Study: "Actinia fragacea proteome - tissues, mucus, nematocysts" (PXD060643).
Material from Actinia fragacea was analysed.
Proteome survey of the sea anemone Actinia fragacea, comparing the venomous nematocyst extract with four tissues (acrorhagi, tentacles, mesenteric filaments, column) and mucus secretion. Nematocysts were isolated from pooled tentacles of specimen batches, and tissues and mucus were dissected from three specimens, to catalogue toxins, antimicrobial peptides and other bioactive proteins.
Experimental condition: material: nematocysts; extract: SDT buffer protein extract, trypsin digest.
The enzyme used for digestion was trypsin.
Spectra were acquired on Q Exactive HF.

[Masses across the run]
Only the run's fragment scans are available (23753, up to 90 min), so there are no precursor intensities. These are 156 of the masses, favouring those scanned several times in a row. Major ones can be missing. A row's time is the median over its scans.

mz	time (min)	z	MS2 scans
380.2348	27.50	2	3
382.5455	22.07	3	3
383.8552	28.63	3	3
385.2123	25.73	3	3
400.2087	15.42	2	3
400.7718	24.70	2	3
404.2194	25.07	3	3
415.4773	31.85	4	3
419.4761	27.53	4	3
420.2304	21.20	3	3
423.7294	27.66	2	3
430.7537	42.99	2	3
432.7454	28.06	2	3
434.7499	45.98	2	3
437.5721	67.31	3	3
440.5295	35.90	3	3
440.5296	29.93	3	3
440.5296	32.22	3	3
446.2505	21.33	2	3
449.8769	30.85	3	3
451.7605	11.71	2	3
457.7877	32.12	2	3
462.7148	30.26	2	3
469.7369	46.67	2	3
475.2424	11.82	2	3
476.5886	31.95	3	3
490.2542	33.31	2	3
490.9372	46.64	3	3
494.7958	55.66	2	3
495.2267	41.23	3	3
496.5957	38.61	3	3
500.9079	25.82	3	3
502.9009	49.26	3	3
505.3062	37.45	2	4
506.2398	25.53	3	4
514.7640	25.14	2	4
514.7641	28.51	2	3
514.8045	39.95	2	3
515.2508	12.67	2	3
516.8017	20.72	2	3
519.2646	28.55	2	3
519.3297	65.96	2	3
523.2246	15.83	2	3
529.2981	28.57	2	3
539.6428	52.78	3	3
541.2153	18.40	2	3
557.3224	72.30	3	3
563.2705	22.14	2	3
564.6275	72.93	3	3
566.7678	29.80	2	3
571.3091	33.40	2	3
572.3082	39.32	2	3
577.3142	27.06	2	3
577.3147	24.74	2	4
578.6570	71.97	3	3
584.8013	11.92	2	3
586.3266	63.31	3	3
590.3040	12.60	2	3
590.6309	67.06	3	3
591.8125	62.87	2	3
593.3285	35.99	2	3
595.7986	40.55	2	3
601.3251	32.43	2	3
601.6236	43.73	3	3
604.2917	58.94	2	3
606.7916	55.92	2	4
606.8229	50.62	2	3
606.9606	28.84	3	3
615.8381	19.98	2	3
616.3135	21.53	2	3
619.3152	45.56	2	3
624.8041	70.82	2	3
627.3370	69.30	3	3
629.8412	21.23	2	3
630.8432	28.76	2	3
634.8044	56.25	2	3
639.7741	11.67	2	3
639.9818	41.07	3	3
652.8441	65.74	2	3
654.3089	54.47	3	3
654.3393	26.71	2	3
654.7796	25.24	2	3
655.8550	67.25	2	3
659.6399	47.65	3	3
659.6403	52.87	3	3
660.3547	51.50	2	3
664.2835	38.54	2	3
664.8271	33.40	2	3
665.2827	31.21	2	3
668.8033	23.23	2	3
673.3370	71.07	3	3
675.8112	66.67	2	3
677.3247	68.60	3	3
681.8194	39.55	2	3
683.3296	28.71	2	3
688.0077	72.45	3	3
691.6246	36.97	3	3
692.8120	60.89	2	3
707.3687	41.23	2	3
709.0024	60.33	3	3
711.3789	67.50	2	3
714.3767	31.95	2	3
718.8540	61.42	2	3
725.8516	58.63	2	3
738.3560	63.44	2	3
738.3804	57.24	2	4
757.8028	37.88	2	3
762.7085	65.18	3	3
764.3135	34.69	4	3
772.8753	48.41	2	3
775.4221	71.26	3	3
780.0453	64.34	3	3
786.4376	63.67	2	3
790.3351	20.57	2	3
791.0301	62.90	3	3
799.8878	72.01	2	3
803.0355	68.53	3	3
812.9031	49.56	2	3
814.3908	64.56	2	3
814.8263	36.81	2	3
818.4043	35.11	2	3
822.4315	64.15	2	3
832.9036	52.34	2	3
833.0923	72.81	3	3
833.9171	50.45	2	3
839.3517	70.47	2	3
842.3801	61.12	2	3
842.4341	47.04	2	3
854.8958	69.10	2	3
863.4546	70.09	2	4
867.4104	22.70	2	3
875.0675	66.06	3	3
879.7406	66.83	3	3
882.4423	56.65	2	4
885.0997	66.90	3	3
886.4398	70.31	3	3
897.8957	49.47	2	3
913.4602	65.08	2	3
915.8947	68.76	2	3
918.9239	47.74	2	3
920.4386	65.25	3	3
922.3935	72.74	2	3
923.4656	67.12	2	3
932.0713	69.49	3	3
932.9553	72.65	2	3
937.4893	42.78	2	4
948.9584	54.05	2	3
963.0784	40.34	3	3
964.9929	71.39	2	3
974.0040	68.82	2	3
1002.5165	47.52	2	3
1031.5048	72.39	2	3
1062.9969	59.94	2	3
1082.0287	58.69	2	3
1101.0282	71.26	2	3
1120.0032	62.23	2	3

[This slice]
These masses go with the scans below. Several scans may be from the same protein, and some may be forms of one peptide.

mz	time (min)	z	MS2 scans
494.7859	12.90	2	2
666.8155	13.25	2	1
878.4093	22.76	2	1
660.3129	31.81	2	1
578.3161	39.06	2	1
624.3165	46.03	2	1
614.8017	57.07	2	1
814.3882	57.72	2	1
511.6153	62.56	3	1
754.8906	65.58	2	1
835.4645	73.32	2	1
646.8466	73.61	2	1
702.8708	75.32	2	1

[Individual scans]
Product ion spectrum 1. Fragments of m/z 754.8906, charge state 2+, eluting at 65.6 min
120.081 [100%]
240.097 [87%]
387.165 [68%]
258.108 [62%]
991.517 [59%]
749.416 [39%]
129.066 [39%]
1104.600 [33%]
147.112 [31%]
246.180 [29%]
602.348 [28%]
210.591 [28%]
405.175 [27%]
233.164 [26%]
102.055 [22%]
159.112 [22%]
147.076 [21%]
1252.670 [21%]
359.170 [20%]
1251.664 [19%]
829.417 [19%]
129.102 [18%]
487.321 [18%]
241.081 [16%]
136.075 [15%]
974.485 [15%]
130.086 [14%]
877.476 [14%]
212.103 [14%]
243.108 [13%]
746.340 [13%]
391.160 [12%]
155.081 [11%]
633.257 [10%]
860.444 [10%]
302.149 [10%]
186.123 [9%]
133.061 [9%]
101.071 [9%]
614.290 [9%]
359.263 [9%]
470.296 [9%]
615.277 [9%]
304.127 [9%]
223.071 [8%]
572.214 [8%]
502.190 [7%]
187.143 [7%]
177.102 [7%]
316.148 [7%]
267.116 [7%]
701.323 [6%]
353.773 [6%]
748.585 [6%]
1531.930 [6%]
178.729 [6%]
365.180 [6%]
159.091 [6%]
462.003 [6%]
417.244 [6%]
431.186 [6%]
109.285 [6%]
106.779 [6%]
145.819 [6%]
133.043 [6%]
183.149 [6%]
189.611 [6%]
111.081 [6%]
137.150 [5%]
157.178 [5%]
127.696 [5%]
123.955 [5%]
Ions assigned:
ion	m/z
Q immonium	101.071
a1+	102.055
F immonium	120.081
y1-H2O+	129.102
y1-NH3+	130.086
y1+	147.112
b2-H2O+	240.097
b2-NH3+	241.081
int(NQ)	243.108
y2+	246.180
b2+	258.108
y3+	359.263
b3-H2O+	387.165
int(QFD)	391.160
b3+	405.175
y4-NH3+	470.296
y4+	487.321
y5+	602.348
b5-H2O+	614.290
b5-NH3+	615.277
y6+	749.416
y7-NH3+	860.444
y7+	877.476
y8-NH3+	974.485
y8+	991.517
y9+	1104.600
y10+	1251.664
y10+ iso1	1252.670
Proposed peptides:
#1 EQFLNQFDQIVK 0.99
Protein: Coiled-coil domain-containing protein 93 (LOC116296497, A0A6P8I5W7, Actinia tenebrosa)

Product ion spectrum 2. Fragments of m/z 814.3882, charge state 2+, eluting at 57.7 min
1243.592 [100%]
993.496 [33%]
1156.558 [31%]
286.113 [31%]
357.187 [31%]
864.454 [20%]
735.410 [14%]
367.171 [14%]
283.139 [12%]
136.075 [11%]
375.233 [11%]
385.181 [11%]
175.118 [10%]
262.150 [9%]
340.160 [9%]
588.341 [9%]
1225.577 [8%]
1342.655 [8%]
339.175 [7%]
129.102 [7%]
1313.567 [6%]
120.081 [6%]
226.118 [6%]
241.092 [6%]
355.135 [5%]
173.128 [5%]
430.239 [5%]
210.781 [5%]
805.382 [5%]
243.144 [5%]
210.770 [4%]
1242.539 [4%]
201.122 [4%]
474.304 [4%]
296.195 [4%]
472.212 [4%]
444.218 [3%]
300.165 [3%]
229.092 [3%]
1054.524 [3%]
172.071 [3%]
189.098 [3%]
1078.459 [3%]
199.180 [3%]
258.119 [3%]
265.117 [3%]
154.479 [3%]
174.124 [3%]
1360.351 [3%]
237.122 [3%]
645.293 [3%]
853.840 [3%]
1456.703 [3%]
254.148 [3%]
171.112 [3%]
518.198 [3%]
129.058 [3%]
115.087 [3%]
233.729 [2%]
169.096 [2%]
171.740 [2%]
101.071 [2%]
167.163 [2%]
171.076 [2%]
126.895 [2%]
Ions assigned:
ion	m/z
F immonium	120.081
Y immonium	136.075
b3+	172.071
int(LS-CO)	173.128
y1+	175.118
int(LS)	201.122
b4+	229.092
a5+	258.119
y2+	262.150
b5+	286.113
a6+	357.187
b6-H2O+	367.171
y3+	375.233
b6+	385.181
a7+	444.218
b7+	472.212
y4+	474.304
y5+	588.341
y6+	735.410
p-H2O++	805.382
y7+	864.454
y8+	993.496
y9+	1156.558
y10-H2O+	1225.577
y10+	1243.592
y11+	1342.655
y13+	1456.703
Proposed peptides:
#1 GGGGGVSYEEFNVLSR 0.99
Protein: Polycystic kidney disease 2-like 1 protein isoform X1 (LOC116307689, A0A6P8J2P7, Actinia tenebrosa)

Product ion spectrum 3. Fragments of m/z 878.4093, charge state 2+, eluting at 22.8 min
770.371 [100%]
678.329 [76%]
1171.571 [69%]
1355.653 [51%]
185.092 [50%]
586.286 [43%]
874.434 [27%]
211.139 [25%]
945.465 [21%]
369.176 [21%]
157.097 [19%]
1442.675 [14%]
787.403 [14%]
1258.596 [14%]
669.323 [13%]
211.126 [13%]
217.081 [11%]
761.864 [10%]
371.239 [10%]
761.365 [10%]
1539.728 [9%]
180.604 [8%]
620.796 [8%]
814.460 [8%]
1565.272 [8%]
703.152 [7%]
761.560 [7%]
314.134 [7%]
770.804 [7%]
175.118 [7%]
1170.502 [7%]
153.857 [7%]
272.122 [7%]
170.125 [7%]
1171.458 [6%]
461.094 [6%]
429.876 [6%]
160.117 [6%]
Ions assigned:
ion	m/z
int(PS-CO)	157.097
y1+	175.118
int(PS)	185.092
b2+	217.081
int(PSS)	272.122
b3+	314.134
y3+	371.239
y14-H2O++	669.323
y14++	678.329
y16-H2O++	761.365
y16-NH3++	761.864
y16++	770.371
y8+	787.403
y9+	874.434
y14+	1355.653
y15+	1442.675
y16+	1539.728
Proposed peptides:
#1 SEPSASPEPSSASGNPVR 0.90
Protein: Vesicle-associated membrane protein-associated protein B-like (LOC116292475, A0A6P8HL52, Actinia tenebrosa)

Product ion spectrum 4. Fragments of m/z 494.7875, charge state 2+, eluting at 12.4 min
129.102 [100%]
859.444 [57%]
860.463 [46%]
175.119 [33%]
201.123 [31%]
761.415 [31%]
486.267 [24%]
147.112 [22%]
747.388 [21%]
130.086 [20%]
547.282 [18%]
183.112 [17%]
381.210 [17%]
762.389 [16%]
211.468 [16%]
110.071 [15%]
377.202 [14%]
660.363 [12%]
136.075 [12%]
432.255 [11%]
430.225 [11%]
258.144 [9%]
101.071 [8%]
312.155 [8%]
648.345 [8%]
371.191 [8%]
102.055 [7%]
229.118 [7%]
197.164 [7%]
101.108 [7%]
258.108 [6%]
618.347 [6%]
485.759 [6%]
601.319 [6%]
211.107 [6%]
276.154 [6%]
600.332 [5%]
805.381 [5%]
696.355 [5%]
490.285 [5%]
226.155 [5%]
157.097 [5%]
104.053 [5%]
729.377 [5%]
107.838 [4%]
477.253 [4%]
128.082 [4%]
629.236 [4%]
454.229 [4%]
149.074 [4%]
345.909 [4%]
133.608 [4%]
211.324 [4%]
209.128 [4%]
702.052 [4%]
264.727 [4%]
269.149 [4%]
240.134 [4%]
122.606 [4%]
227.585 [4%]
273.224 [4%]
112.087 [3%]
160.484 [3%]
Ions assigned:
ion	m/z
Q immonium	101.071
a1+	101.108
E immonium	102.055
y1-H2O+	129.102
y1-NH3+	130.086
y1+	147.112
y2-H2O+	258.144
y2+	276.154
int(LEQ)	371.191
y3+	377.202
p-NH3++	486.267
y4+	490.285
y5-H2O+	600.332
y5-NH3+	601.319
y5+	618.347
y6-H2O+	729.377
y6+	747.388
y7+	860.463
Proposed peptides:
#1 KLEQITEK 0.99
Protein: Coiled-coil domain-containing protein 93 (LOC116296497, A0A6P8I5W7, Actinia tenebrosa)

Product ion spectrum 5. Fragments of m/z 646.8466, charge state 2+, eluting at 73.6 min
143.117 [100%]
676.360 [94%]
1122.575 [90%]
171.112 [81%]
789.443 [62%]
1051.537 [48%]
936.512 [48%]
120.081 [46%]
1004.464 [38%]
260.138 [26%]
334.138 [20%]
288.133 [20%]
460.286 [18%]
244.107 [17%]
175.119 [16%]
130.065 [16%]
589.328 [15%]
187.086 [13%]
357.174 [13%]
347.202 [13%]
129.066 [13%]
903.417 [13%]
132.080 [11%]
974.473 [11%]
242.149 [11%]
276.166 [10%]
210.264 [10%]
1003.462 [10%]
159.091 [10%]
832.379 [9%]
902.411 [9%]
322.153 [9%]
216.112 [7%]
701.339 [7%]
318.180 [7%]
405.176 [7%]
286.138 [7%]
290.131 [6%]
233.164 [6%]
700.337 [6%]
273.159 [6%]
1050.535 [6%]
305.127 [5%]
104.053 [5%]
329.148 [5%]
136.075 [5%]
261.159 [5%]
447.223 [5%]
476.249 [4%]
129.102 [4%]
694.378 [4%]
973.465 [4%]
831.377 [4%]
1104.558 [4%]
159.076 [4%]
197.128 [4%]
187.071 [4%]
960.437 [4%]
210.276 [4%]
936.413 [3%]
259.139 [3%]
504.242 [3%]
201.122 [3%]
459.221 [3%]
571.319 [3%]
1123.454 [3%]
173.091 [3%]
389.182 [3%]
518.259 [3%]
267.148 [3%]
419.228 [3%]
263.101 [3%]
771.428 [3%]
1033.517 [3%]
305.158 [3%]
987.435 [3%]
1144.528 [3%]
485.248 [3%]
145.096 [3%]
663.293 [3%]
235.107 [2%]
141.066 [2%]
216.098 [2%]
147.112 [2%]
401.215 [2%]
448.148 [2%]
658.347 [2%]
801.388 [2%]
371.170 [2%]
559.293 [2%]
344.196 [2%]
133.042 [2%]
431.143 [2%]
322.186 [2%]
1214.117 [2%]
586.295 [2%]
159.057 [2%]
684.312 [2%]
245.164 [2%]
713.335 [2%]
Ions assigned:
ion	m/z
F immonium	120.081
a2+	143.117
int(AT-CO)	145.096
int(AD-CO)	159.076
b2+	171.112
int(AT)	173.091
y1+	175.119
int(AD)	187.071
int(LS)	201.122
int(FL-CO)	233.164
int(DF-CO)	235.107
b3+	242.149
y2-NH3+	259.139
int(FL)	261.159
int(DF)	263.101
y2+	276.166
int(VAD)	286.138
int(ADF)	334.138
y3+	347.202
b4+	357.174
int(ADFL)	447.223
y4+	460.286
a5+	476.249
b5+	504.242
y5-H2O+	571.319
y5+	589.328
y6-H2O+	658.347
y6+	676.360
y7-H2O+	771.428
y7+	789.443
y8+	936.512
y9+	1051.537
y10-H2O+	1104.558
y10+	1122.575
Proposed peptides:
#1 AVADFLSELATR 0.99
Protein: Thimet oligopeptidase-like (LOC116297513, A0A6P8HZ08, Actinia tenebrosa)
Probable second peptide in the scan: TWTAMNTYFR, charge 2, m/z 645.80; its peaks: b2+ 288.133, y2+ 322.186, b3+ 389.182, y3+ 485.248, y4+ 586.295, y5+ 700.337, y6+ 831.377, y7+ 902.411, y8+ 1003.462

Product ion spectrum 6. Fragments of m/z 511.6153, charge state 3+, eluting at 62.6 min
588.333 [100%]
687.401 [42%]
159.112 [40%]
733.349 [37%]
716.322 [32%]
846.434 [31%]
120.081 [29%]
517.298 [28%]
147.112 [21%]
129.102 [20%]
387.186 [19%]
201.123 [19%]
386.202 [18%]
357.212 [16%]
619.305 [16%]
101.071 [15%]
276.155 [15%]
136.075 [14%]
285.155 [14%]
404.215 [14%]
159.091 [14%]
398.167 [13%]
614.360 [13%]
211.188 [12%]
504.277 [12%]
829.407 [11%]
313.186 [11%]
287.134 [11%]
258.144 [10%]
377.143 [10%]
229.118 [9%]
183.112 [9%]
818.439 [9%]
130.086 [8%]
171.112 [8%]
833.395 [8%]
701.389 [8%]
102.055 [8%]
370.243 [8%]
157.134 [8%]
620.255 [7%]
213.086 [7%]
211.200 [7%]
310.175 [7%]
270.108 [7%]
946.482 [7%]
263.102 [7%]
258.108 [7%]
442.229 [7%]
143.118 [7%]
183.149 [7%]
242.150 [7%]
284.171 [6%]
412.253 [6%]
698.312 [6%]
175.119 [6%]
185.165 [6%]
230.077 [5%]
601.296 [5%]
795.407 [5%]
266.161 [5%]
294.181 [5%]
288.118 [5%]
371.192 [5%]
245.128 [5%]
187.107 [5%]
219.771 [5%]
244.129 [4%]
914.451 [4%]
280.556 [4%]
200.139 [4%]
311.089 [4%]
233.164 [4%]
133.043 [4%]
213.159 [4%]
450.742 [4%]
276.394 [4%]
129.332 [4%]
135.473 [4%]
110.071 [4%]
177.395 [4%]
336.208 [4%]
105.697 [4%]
Ions assigned:
ion	m/z
Q immonium	101.071
E immonium	102.055
F immonium	120.081
y1-H2O+	129.102
y1-NH3+	130.086
int(VA-CO)	143.118
y1+	147.112
int(VA)	171.112
int(LV-CO)	185.165
int(DI-CO)	201.123
int(LV)	213.159
int(DI)	229.118
int(DN)	230.077
int(LQ)	242.150
b2+	244.129
int(QE)	258.108
y2-H2O+	258.144
int(FD)	263.102
y2+	276.155
int(ALQ)	313.186
b3+	357.212
int(LQE)	371.192
int(FDN)	377.143
y3-H2O+	386.202
y3-NH3+	387.186
y3+	404.215
int(VALQ)	412.253
int(DNLV)	442.229
b4+	504.277
y4+	517.298
y5+	588.333
b5-H2O+	601.296
b5+	619.305
y6+	687.401
b6-NH3+	716.322
b6+	733.349
a7+	818.439
b7-NH3+	829.407
b7+	846.434
Proposed peptides:
#1 KDIFDNLVALQEK 0.99
Protein: Thimet oligopeptidase-like (LOC116297513, A0A6P8HZ08, Actinia tenebrosa)

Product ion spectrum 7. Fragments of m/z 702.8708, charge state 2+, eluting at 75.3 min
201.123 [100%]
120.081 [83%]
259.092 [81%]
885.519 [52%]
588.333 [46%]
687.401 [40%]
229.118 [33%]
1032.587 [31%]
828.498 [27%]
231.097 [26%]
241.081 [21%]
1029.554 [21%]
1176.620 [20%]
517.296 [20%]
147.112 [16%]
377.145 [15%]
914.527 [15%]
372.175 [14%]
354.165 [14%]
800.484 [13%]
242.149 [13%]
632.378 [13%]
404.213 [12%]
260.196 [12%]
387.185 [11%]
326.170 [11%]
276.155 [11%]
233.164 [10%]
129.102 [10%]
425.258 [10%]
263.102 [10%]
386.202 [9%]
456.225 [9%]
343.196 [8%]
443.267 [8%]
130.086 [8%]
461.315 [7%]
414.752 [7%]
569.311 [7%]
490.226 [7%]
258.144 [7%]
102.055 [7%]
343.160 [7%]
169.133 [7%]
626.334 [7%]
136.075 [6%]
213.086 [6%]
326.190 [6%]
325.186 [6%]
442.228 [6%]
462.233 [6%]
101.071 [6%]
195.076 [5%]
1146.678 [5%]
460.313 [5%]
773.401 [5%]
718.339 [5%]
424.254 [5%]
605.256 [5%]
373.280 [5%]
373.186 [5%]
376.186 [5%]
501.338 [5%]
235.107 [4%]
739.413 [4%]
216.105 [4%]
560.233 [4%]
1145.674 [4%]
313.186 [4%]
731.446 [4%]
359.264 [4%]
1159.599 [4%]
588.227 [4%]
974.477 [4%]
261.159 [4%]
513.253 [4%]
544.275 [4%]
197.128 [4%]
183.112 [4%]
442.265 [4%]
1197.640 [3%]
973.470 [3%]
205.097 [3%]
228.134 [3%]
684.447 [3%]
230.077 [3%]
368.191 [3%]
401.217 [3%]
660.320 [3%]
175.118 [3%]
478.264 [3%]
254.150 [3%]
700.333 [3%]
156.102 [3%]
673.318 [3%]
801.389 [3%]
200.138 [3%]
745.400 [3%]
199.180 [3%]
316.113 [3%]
Relative to scan 6, this peptide measures about 128.10 Da lighter. Recurring here: that scan's y1+, y2+, y3+, y4+, y5+ and y6+. Shifted by that mass: that scan's b3+ to 229.118 (b2+ here), b4+ to 376.186 (b3+ here), b6+ to 605.256 (b5+ here), b7+ to 718.339 (b6+ here).
Ions assigned:
ion	m/z
Q immonium	101.071
E immonium	102.055
F immonium	120.081
y1-H2O+	129.102
y1-NH3+	130.086
y1+	147.112
int(NL-CO)	200.138
a2+	201.123
int(NL)	228.134
b2+	229.118
int(DN)	230.077
int(IF-CO)	233.164
int(FD-CO)	235.107
int(LQ)	242.149
y2-H2O+	258.144
int(IF)	261.159
int(FD)	263.102
y2+	276.155
int(ALQ)	313.186
int(DNL)	343.160
b3+	376.186
int(FDN)	377.145
y3-H2O+	386.202
y3-NH3+	387.185
y3+	404.213
int(DNLV)	442.228
int(IFDN)	490.226
y4+	517.296
b5-NH3+	588.227
y5+	588.333
b5+	605.256
y6+	687.401
b6-H2O+	700.333
b6+	718.339
y7+	800.484
y8+	914.527
y9+	1029.554
y10-NH3+	1159.599
y10+	1176.620
Proposed peptides:
#1 DIFDNLVALQEK 0.99
Protein: Thimet oligopeptidase-like (LOC116297513, A0A6P8HZ08, Actinia tenebrosa)
Probable second peptide in the scan: EEIFGPVMQILK, charge 2, m/z 702.38; its peaks: b2+ 259.092, y2+ 260.196, b3+ 372.175, y3+ 373.280, y4+ 501.338, y5+ 632.378, b6+ 673.318, y6+ 731.446, y7+ 828.498, y8+ 885.519, y9+ 1032.587, y10+ 1145.674

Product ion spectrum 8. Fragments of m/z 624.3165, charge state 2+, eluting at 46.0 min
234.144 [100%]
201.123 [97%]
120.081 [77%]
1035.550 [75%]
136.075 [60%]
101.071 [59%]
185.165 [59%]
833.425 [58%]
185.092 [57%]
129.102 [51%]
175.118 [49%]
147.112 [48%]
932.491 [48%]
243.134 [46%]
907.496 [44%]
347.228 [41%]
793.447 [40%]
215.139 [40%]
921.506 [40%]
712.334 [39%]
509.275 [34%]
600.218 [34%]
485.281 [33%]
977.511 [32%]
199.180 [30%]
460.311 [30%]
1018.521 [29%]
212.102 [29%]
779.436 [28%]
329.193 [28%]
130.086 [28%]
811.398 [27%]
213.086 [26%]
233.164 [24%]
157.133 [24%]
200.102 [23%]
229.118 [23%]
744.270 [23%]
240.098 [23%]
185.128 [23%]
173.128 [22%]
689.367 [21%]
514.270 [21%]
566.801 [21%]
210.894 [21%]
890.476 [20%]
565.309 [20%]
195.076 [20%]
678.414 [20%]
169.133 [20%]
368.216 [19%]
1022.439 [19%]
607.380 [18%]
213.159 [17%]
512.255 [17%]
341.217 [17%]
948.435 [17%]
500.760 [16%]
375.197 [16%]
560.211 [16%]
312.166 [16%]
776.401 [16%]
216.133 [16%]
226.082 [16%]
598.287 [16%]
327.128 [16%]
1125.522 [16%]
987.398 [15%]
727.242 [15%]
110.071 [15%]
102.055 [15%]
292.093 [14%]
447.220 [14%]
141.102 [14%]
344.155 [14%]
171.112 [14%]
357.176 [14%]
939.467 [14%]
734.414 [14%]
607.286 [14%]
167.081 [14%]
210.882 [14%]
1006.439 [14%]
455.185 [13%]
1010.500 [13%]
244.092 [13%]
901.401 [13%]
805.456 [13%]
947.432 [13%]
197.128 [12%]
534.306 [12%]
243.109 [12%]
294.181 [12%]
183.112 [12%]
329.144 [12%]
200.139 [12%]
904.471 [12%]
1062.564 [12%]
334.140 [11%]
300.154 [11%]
Ions assigned:
ion	m/z
Q immonium	101.071
F immonium	120.081
y1-H2O+	129.102
y1-NH3+	130.086
y1+	147.112
a2+	185.092
b2-H2O+	195.076
b2+	213.086
y2-H2O+	216.133
y2+	234.144
b3+	327.128
int(DAF)	334.140
y3+	347.228
int(DAFL)	447.220
b4+	455.185
y4+	460.311
y9-H2O++	509.275
y10++	566.801
y5+	607.380
y6+	678.414
y7+	793.447
b8+	901.401
y8-NH3+	904.471
y8+	921.506
y9-NH3+	1018.521
y9+	1035.550
Proposed peptides:
#1 DPNQDAFLISK 0.99
Protein: Thimet oligopeptidase-like (LOC116297513, A0A6P8HZ08, Actinia tenebrosa)
Probable second peptide in the scan: GSPNC[+57.0215]NNPVVGSGFGVPGR, charge 3, m/z 624.63; its peaks: y1+ 175.118, y3+ 329.193, y5+ 485.281, y7+ 689.367, b7+ 744.270, y8+ 776.401, y9+ 833.425, y10+ 932.491

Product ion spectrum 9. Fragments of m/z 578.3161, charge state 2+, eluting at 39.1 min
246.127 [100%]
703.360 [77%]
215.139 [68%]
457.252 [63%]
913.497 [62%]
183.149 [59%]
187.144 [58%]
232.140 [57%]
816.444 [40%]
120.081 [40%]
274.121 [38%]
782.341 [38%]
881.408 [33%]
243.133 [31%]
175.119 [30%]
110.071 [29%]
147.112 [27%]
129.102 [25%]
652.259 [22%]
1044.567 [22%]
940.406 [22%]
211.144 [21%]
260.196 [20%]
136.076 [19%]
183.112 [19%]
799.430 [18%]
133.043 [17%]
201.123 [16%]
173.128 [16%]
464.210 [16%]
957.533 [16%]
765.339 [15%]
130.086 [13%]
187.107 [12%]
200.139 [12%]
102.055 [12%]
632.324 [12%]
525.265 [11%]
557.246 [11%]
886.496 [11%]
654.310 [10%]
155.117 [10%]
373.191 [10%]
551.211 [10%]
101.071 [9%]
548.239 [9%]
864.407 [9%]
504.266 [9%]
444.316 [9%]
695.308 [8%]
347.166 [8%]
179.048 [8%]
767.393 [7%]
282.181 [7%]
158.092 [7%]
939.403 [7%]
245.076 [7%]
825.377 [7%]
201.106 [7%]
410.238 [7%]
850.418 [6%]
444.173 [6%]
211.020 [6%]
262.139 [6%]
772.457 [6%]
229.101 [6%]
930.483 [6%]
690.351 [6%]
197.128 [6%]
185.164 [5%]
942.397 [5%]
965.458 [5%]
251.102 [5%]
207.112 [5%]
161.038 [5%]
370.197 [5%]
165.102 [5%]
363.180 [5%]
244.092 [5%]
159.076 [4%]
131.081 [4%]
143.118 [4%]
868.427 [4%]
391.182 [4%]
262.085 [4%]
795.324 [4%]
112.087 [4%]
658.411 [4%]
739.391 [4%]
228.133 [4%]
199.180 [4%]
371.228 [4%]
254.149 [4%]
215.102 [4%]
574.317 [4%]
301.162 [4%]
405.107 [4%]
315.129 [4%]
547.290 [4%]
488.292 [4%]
Ions assigned:
ion	m/z
Q immonium	101.071
E immonium	102.055
y1-H2O+	129.102
y1-NH3+	130.086
y1+	147.112
a2+	215.139
b2+	243.133
y2+	260.196
int(PLA)	282.181
int(AQD)	315.129
y3-H2O+	371.228
int(PLAQ)	410.238
int(AQDE)	444.173
y8++	457.252
y4+	504.266
int(PLAQD)	525.265
y5+	632.324
int(PLAQDE)	654.310
y6+	703.360
b7+	767.393
y7+	816.444
y8+	913.497
Proposed peptides:
#1 LEPLAQDELK 0.99
Protein: Thimet oligopeptidase-like (LOC116297513, A0A6P8HZ08, Actinia tenebrosa)

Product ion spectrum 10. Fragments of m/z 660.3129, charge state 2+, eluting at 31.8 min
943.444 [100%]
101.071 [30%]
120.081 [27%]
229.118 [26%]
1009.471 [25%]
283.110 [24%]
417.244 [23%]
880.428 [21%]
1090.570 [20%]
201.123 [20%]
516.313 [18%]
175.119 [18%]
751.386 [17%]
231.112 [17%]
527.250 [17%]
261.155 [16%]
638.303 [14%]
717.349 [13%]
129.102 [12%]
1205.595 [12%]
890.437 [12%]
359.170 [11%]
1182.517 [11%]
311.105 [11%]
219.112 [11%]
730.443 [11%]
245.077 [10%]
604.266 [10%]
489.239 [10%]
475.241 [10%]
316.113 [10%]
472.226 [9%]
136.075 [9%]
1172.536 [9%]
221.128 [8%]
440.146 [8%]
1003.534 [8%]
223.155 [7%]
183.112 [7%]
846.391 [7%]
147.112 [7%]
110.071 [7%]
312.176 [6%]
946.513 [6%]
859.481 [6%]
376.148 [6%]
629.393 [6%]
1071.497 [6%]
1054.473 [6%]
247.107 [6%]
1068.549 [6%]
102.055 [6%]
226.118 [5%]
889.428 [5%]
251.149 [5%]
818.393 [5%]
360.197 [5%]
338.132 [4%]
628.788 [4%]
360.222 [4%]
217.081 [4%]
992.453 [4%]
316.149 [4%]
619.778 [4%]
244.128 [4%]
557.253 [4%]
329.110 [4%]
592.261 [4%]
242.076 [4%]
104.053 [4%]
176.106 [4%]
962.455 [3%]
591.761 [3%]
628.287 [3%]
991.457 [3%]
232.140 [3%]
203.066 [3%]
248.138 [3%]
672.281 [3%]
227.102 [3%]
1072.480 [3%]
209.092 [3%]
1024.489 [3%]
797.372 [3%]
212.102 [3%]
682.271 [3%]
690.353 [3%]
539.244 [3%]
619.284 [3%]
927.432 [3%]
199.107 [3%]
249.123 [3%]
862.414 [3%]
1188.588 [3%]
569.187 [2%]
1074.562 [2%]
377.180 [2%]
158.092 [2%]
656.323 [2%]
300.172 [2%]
Ions assigned:
ion	m/z
Q immonium	101.071
E immonium	102.055
F immonium	120.081
y1-NH3+	158.092
y1+	175.119
a2+	221.128
b2-H2O+	231.112
y2+	232.140
b2+	249.123
b3-H2O+	359.170
y3+	360.197
b3+	377.180
y8++	472.226
y4+	489.239
y9-H2O++	527.250
y5+	604.266
y6+	717.349
y7+	846.391
y8+	943.444
y9-NH3+	1054.473
y9+	1071.497
Proposed peptides:
#1 FTQPELDEQGR 0.99
Protein: Coiled-coil domain-containing protein 93 (LOC116296497, A0A6P8I5W7, Actinia tenebrosa)
Probable second peptide in the scan: IDSGSETIVGVNK, charge 2, m/z 659.84; its peaks: y1+ 147.112, b2+ 229.118, y2+ 261.155, b3+ 316.149, y3+ 360.222, y4+ 417.244, y5+ 516.313, y6+ 629.393, y7+ 730.443, y8+ 859.481, y9+ 946.513, y10+ 1003.534, y11+ 1090.570, y12+ 1205.595

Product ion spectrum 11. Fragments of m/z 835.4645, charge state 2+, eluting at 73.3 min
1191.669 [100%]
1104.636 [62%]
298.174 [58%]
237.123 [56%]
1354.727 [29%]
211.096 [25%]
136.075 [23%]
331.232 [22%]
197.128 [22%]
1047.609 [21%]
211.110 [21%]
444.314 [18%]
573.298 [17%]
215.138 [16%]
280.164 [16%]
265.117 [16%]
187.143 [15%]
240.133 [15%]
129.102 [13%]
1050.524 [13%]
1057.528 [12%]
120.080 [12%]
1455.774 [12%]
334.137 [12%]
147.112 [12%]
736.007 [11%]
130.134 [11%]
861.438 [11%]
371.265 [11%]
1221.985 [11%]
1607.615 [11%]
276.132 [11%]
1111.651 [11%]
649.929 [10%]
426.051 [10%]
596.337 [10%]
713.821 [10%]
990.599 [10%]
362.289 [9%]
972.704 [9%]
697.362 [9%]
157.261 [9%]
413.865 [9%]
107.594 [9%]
Ions assigned:
ion	m/z
F immonium	120.080
y1-H2O+	129.102
Y immonium	136.075
y1+	147.112
a2+	187.143
b2-H2O+	197.128
b2+	215.138
int(TY-CO)	237.123
int(TY)	265.117
b3-H2O+	298.174
y3+	331.232
y4+	444.314
y12++	596.337
y9+	990.599
y10+	1047.609
y11+	1104.636
y12+	1191.669
y13+	1354.727
y14+	1455.774
Proposed peptides:
#1 LTTYSGGGFTQLLALK 0.99
Protein: Polycystic kidney disease 2-like 1 protein isoform X1 (LOC116307689, A0A6P8J2P7, Actinia tenebrosa)

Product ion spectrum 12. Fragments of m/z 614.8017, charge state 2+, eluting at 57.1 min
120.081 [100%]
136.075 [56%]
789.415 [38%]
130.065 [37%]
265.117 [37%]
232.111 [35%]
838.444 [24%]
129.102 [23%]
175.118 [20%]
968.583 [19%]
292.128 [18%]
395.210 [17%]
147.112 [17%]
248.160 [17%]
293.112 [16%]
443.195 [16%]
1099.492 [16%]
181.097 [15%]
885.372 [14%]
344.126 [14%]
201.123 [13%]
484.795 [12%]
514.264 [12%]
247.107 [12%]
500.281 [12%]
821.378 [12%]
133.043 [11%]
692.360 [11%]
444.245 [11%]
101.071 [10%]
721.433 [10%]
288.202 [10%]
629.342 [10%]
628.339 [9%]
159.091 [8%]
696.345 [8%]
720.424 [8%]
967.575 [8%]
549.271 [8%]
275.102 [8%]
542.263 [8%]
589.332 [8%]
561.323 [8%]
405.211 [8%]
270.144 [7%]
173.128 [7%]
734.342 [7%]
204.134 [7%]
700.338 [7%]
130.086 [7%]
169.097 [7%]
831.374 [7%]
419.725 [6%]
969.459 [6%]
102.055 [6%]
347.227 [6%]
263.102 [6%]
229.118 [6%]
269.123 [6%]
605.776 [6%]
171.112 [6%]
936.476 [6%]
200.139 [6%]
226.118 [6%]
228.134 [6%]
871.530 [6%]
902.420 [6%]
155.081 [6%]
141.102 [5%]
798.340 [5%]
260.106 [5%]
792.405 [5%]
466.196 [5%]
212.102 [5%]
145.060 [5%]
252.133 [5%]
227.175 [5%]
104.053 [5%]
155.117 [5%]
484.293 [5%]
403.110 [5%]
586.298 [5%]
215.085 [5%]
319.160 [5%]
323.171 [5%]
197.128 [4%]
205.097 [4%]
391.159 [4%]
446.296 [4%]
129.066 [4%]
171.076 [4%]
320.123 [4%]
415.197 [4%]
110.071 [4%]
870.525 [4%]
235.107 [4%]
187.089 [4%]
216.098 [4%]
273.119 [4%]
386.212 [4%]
Ions assigned:
ion	m/z
a1+	102.055
M immonium	104.053
F immonium	120.081
y1-H2O+	129.102
y1-NH3+	130.086
Y immonium	136.075
y1+	147.112
y2+	248.160
a2+	265.117
b2-H2O+	275.102
b2+	293.112
int(PMD)	344.126
y3+	347.227
y7++	395.210
int(PMDV)	443.195
y4+	446.296
int(PMDVV)	542.263
y5+	561.323
y6+	692.360
y7+	789.415
y8+	936.476
Proposed peptides:
#1 EYFPMDVVTK 0.99
Protein: Thimet oligopeptidase-like (LOC116297513, A0A6P8HZ08, Actinia tenebrosa)

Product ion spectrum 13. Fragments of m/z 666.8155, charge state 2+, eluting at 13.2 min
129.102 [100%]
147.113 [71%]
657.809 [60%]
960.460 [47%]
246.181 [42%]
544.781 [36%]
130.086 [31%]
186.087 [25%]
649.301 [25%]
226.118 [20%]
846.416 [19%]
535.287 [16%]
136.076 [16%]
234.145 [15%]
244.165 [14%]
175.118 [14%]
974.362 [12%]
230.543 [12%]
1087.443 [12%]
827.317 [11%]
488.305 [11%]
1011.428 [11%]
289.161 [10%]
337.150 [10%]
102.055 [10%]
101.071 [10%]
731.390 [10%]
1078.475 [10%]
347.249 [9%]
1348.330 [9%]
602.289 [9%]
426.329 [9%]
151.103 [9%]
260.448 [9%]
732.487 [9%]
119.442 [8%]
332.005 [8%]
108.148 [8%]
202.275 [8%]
Ions assigned:
ion	m/z
a1+	102.055
y1-H2O+	129.102
y1-NH3+	130.086
y1+	147.113
y2+	246.181
y4+	488.305
y9++	544.781
y10++	602.289
p-H2O++	657.809
y6+	731.390
b7-H2O+	827.317
y7+	846.416
y8+	960.460
b8+	974.362
b9+	1087.443
Proposed peptides:
#1 EDKNDNEELVK 0.99
Protein: Vesicle-associated membrane protein-associated protein B-like (LOC116292475, A0A6P8HL52, Actinia tenebrosa)

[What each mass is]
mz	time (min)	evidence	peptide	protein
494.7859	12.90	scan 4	KLEQITEK	Coiled-coil domain-containing protein 93 (A0A6P8I5W7)
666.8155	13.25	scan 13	EDKNDNEELVK	Vesicle-associated membrane protein-associated protein B-like (A0A6P8HL52)
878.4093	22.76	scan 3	SEPSASPEPSSASGNPVR	Vesicle-associated membrane protein-associated protein B-like (A0A6P8HL52)
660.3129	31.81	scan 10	FTQPELDEQGR	Coiled-coil domain-containing protein 93 (A0A6P8I5W7)
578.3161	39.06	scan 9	LEPLAQDELK	Thimet oligopeptidase-like (A0A6P8HZ08)
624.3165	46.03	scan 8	DPNQDAFLISK	Thimet oligopeptidase-like (A0A6P8HZ08)
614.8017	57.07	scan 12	EYFPMDVVTK	Thimet oligopeptidase-like (A0A6P8HZ08)
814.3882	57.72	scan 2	GGGGGVSYEEFNVLSR	Polycystic kidney disease 2-like 1 protein isoform X1 (A0A6P8J2P7)
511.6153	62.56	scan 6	KDIFDNLVALQEK	Thimet oligopeptidase-like (A0A6P8HZ08)
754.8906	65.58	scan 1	EQFLNQFDQIVK	Coiled-coil domain-containing protein 93 (A0A6P8I5W7)
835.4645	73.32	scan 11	LTTYSGGGFTQLLALK	Polycystic kidney disease 2-like 1 protein isoform X1 (A0A6P8J2P7)
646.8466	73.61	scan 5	AVADFLSELATR	Thimet oligopeptidase-like (A0A6P8HZ08)
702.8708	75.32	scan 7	DIFDNLVALQEK	Thimet oligopeptidase-like (A0A6P8HZ08)

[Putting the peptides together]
- Scans 1, 4 and 10: 3 peptides of Coiled-coil domain-containing protein 93 (LOC116296497, A0A6P8I5W7, Actinia tenebrosa). These scans cover residues 22-32, 355-362 and 566-577 of its 641 residues.
- Scans 2 and 11: 2 peptides of Polycystic kidney disease 2-like 1 protein isoform X1 (LOC116307689, A0A6P8J2P7, Actinia tenebrosa). These scans cover residues 295-310 and 760-775 of its 911 residues.
- Scans 3 and 13: 2 peptides of Vesicle-associated membrane protein-associated protein B-like (LOC116292475, A0A6P8HL52, Actinia tenebrosa). These scans cover residues 156-173 and 200-210 of its 276 residues.
- Scans 5, 6, 7, 8, 9 and 12: 6 peptides of Thimet oligopeptidase-like (LOC116297513, A0A6P8HZ08, Actinia tenebrosa). These scans cover residues 103-115, 276-297, 344-353 and 651-661 of its 665 residues.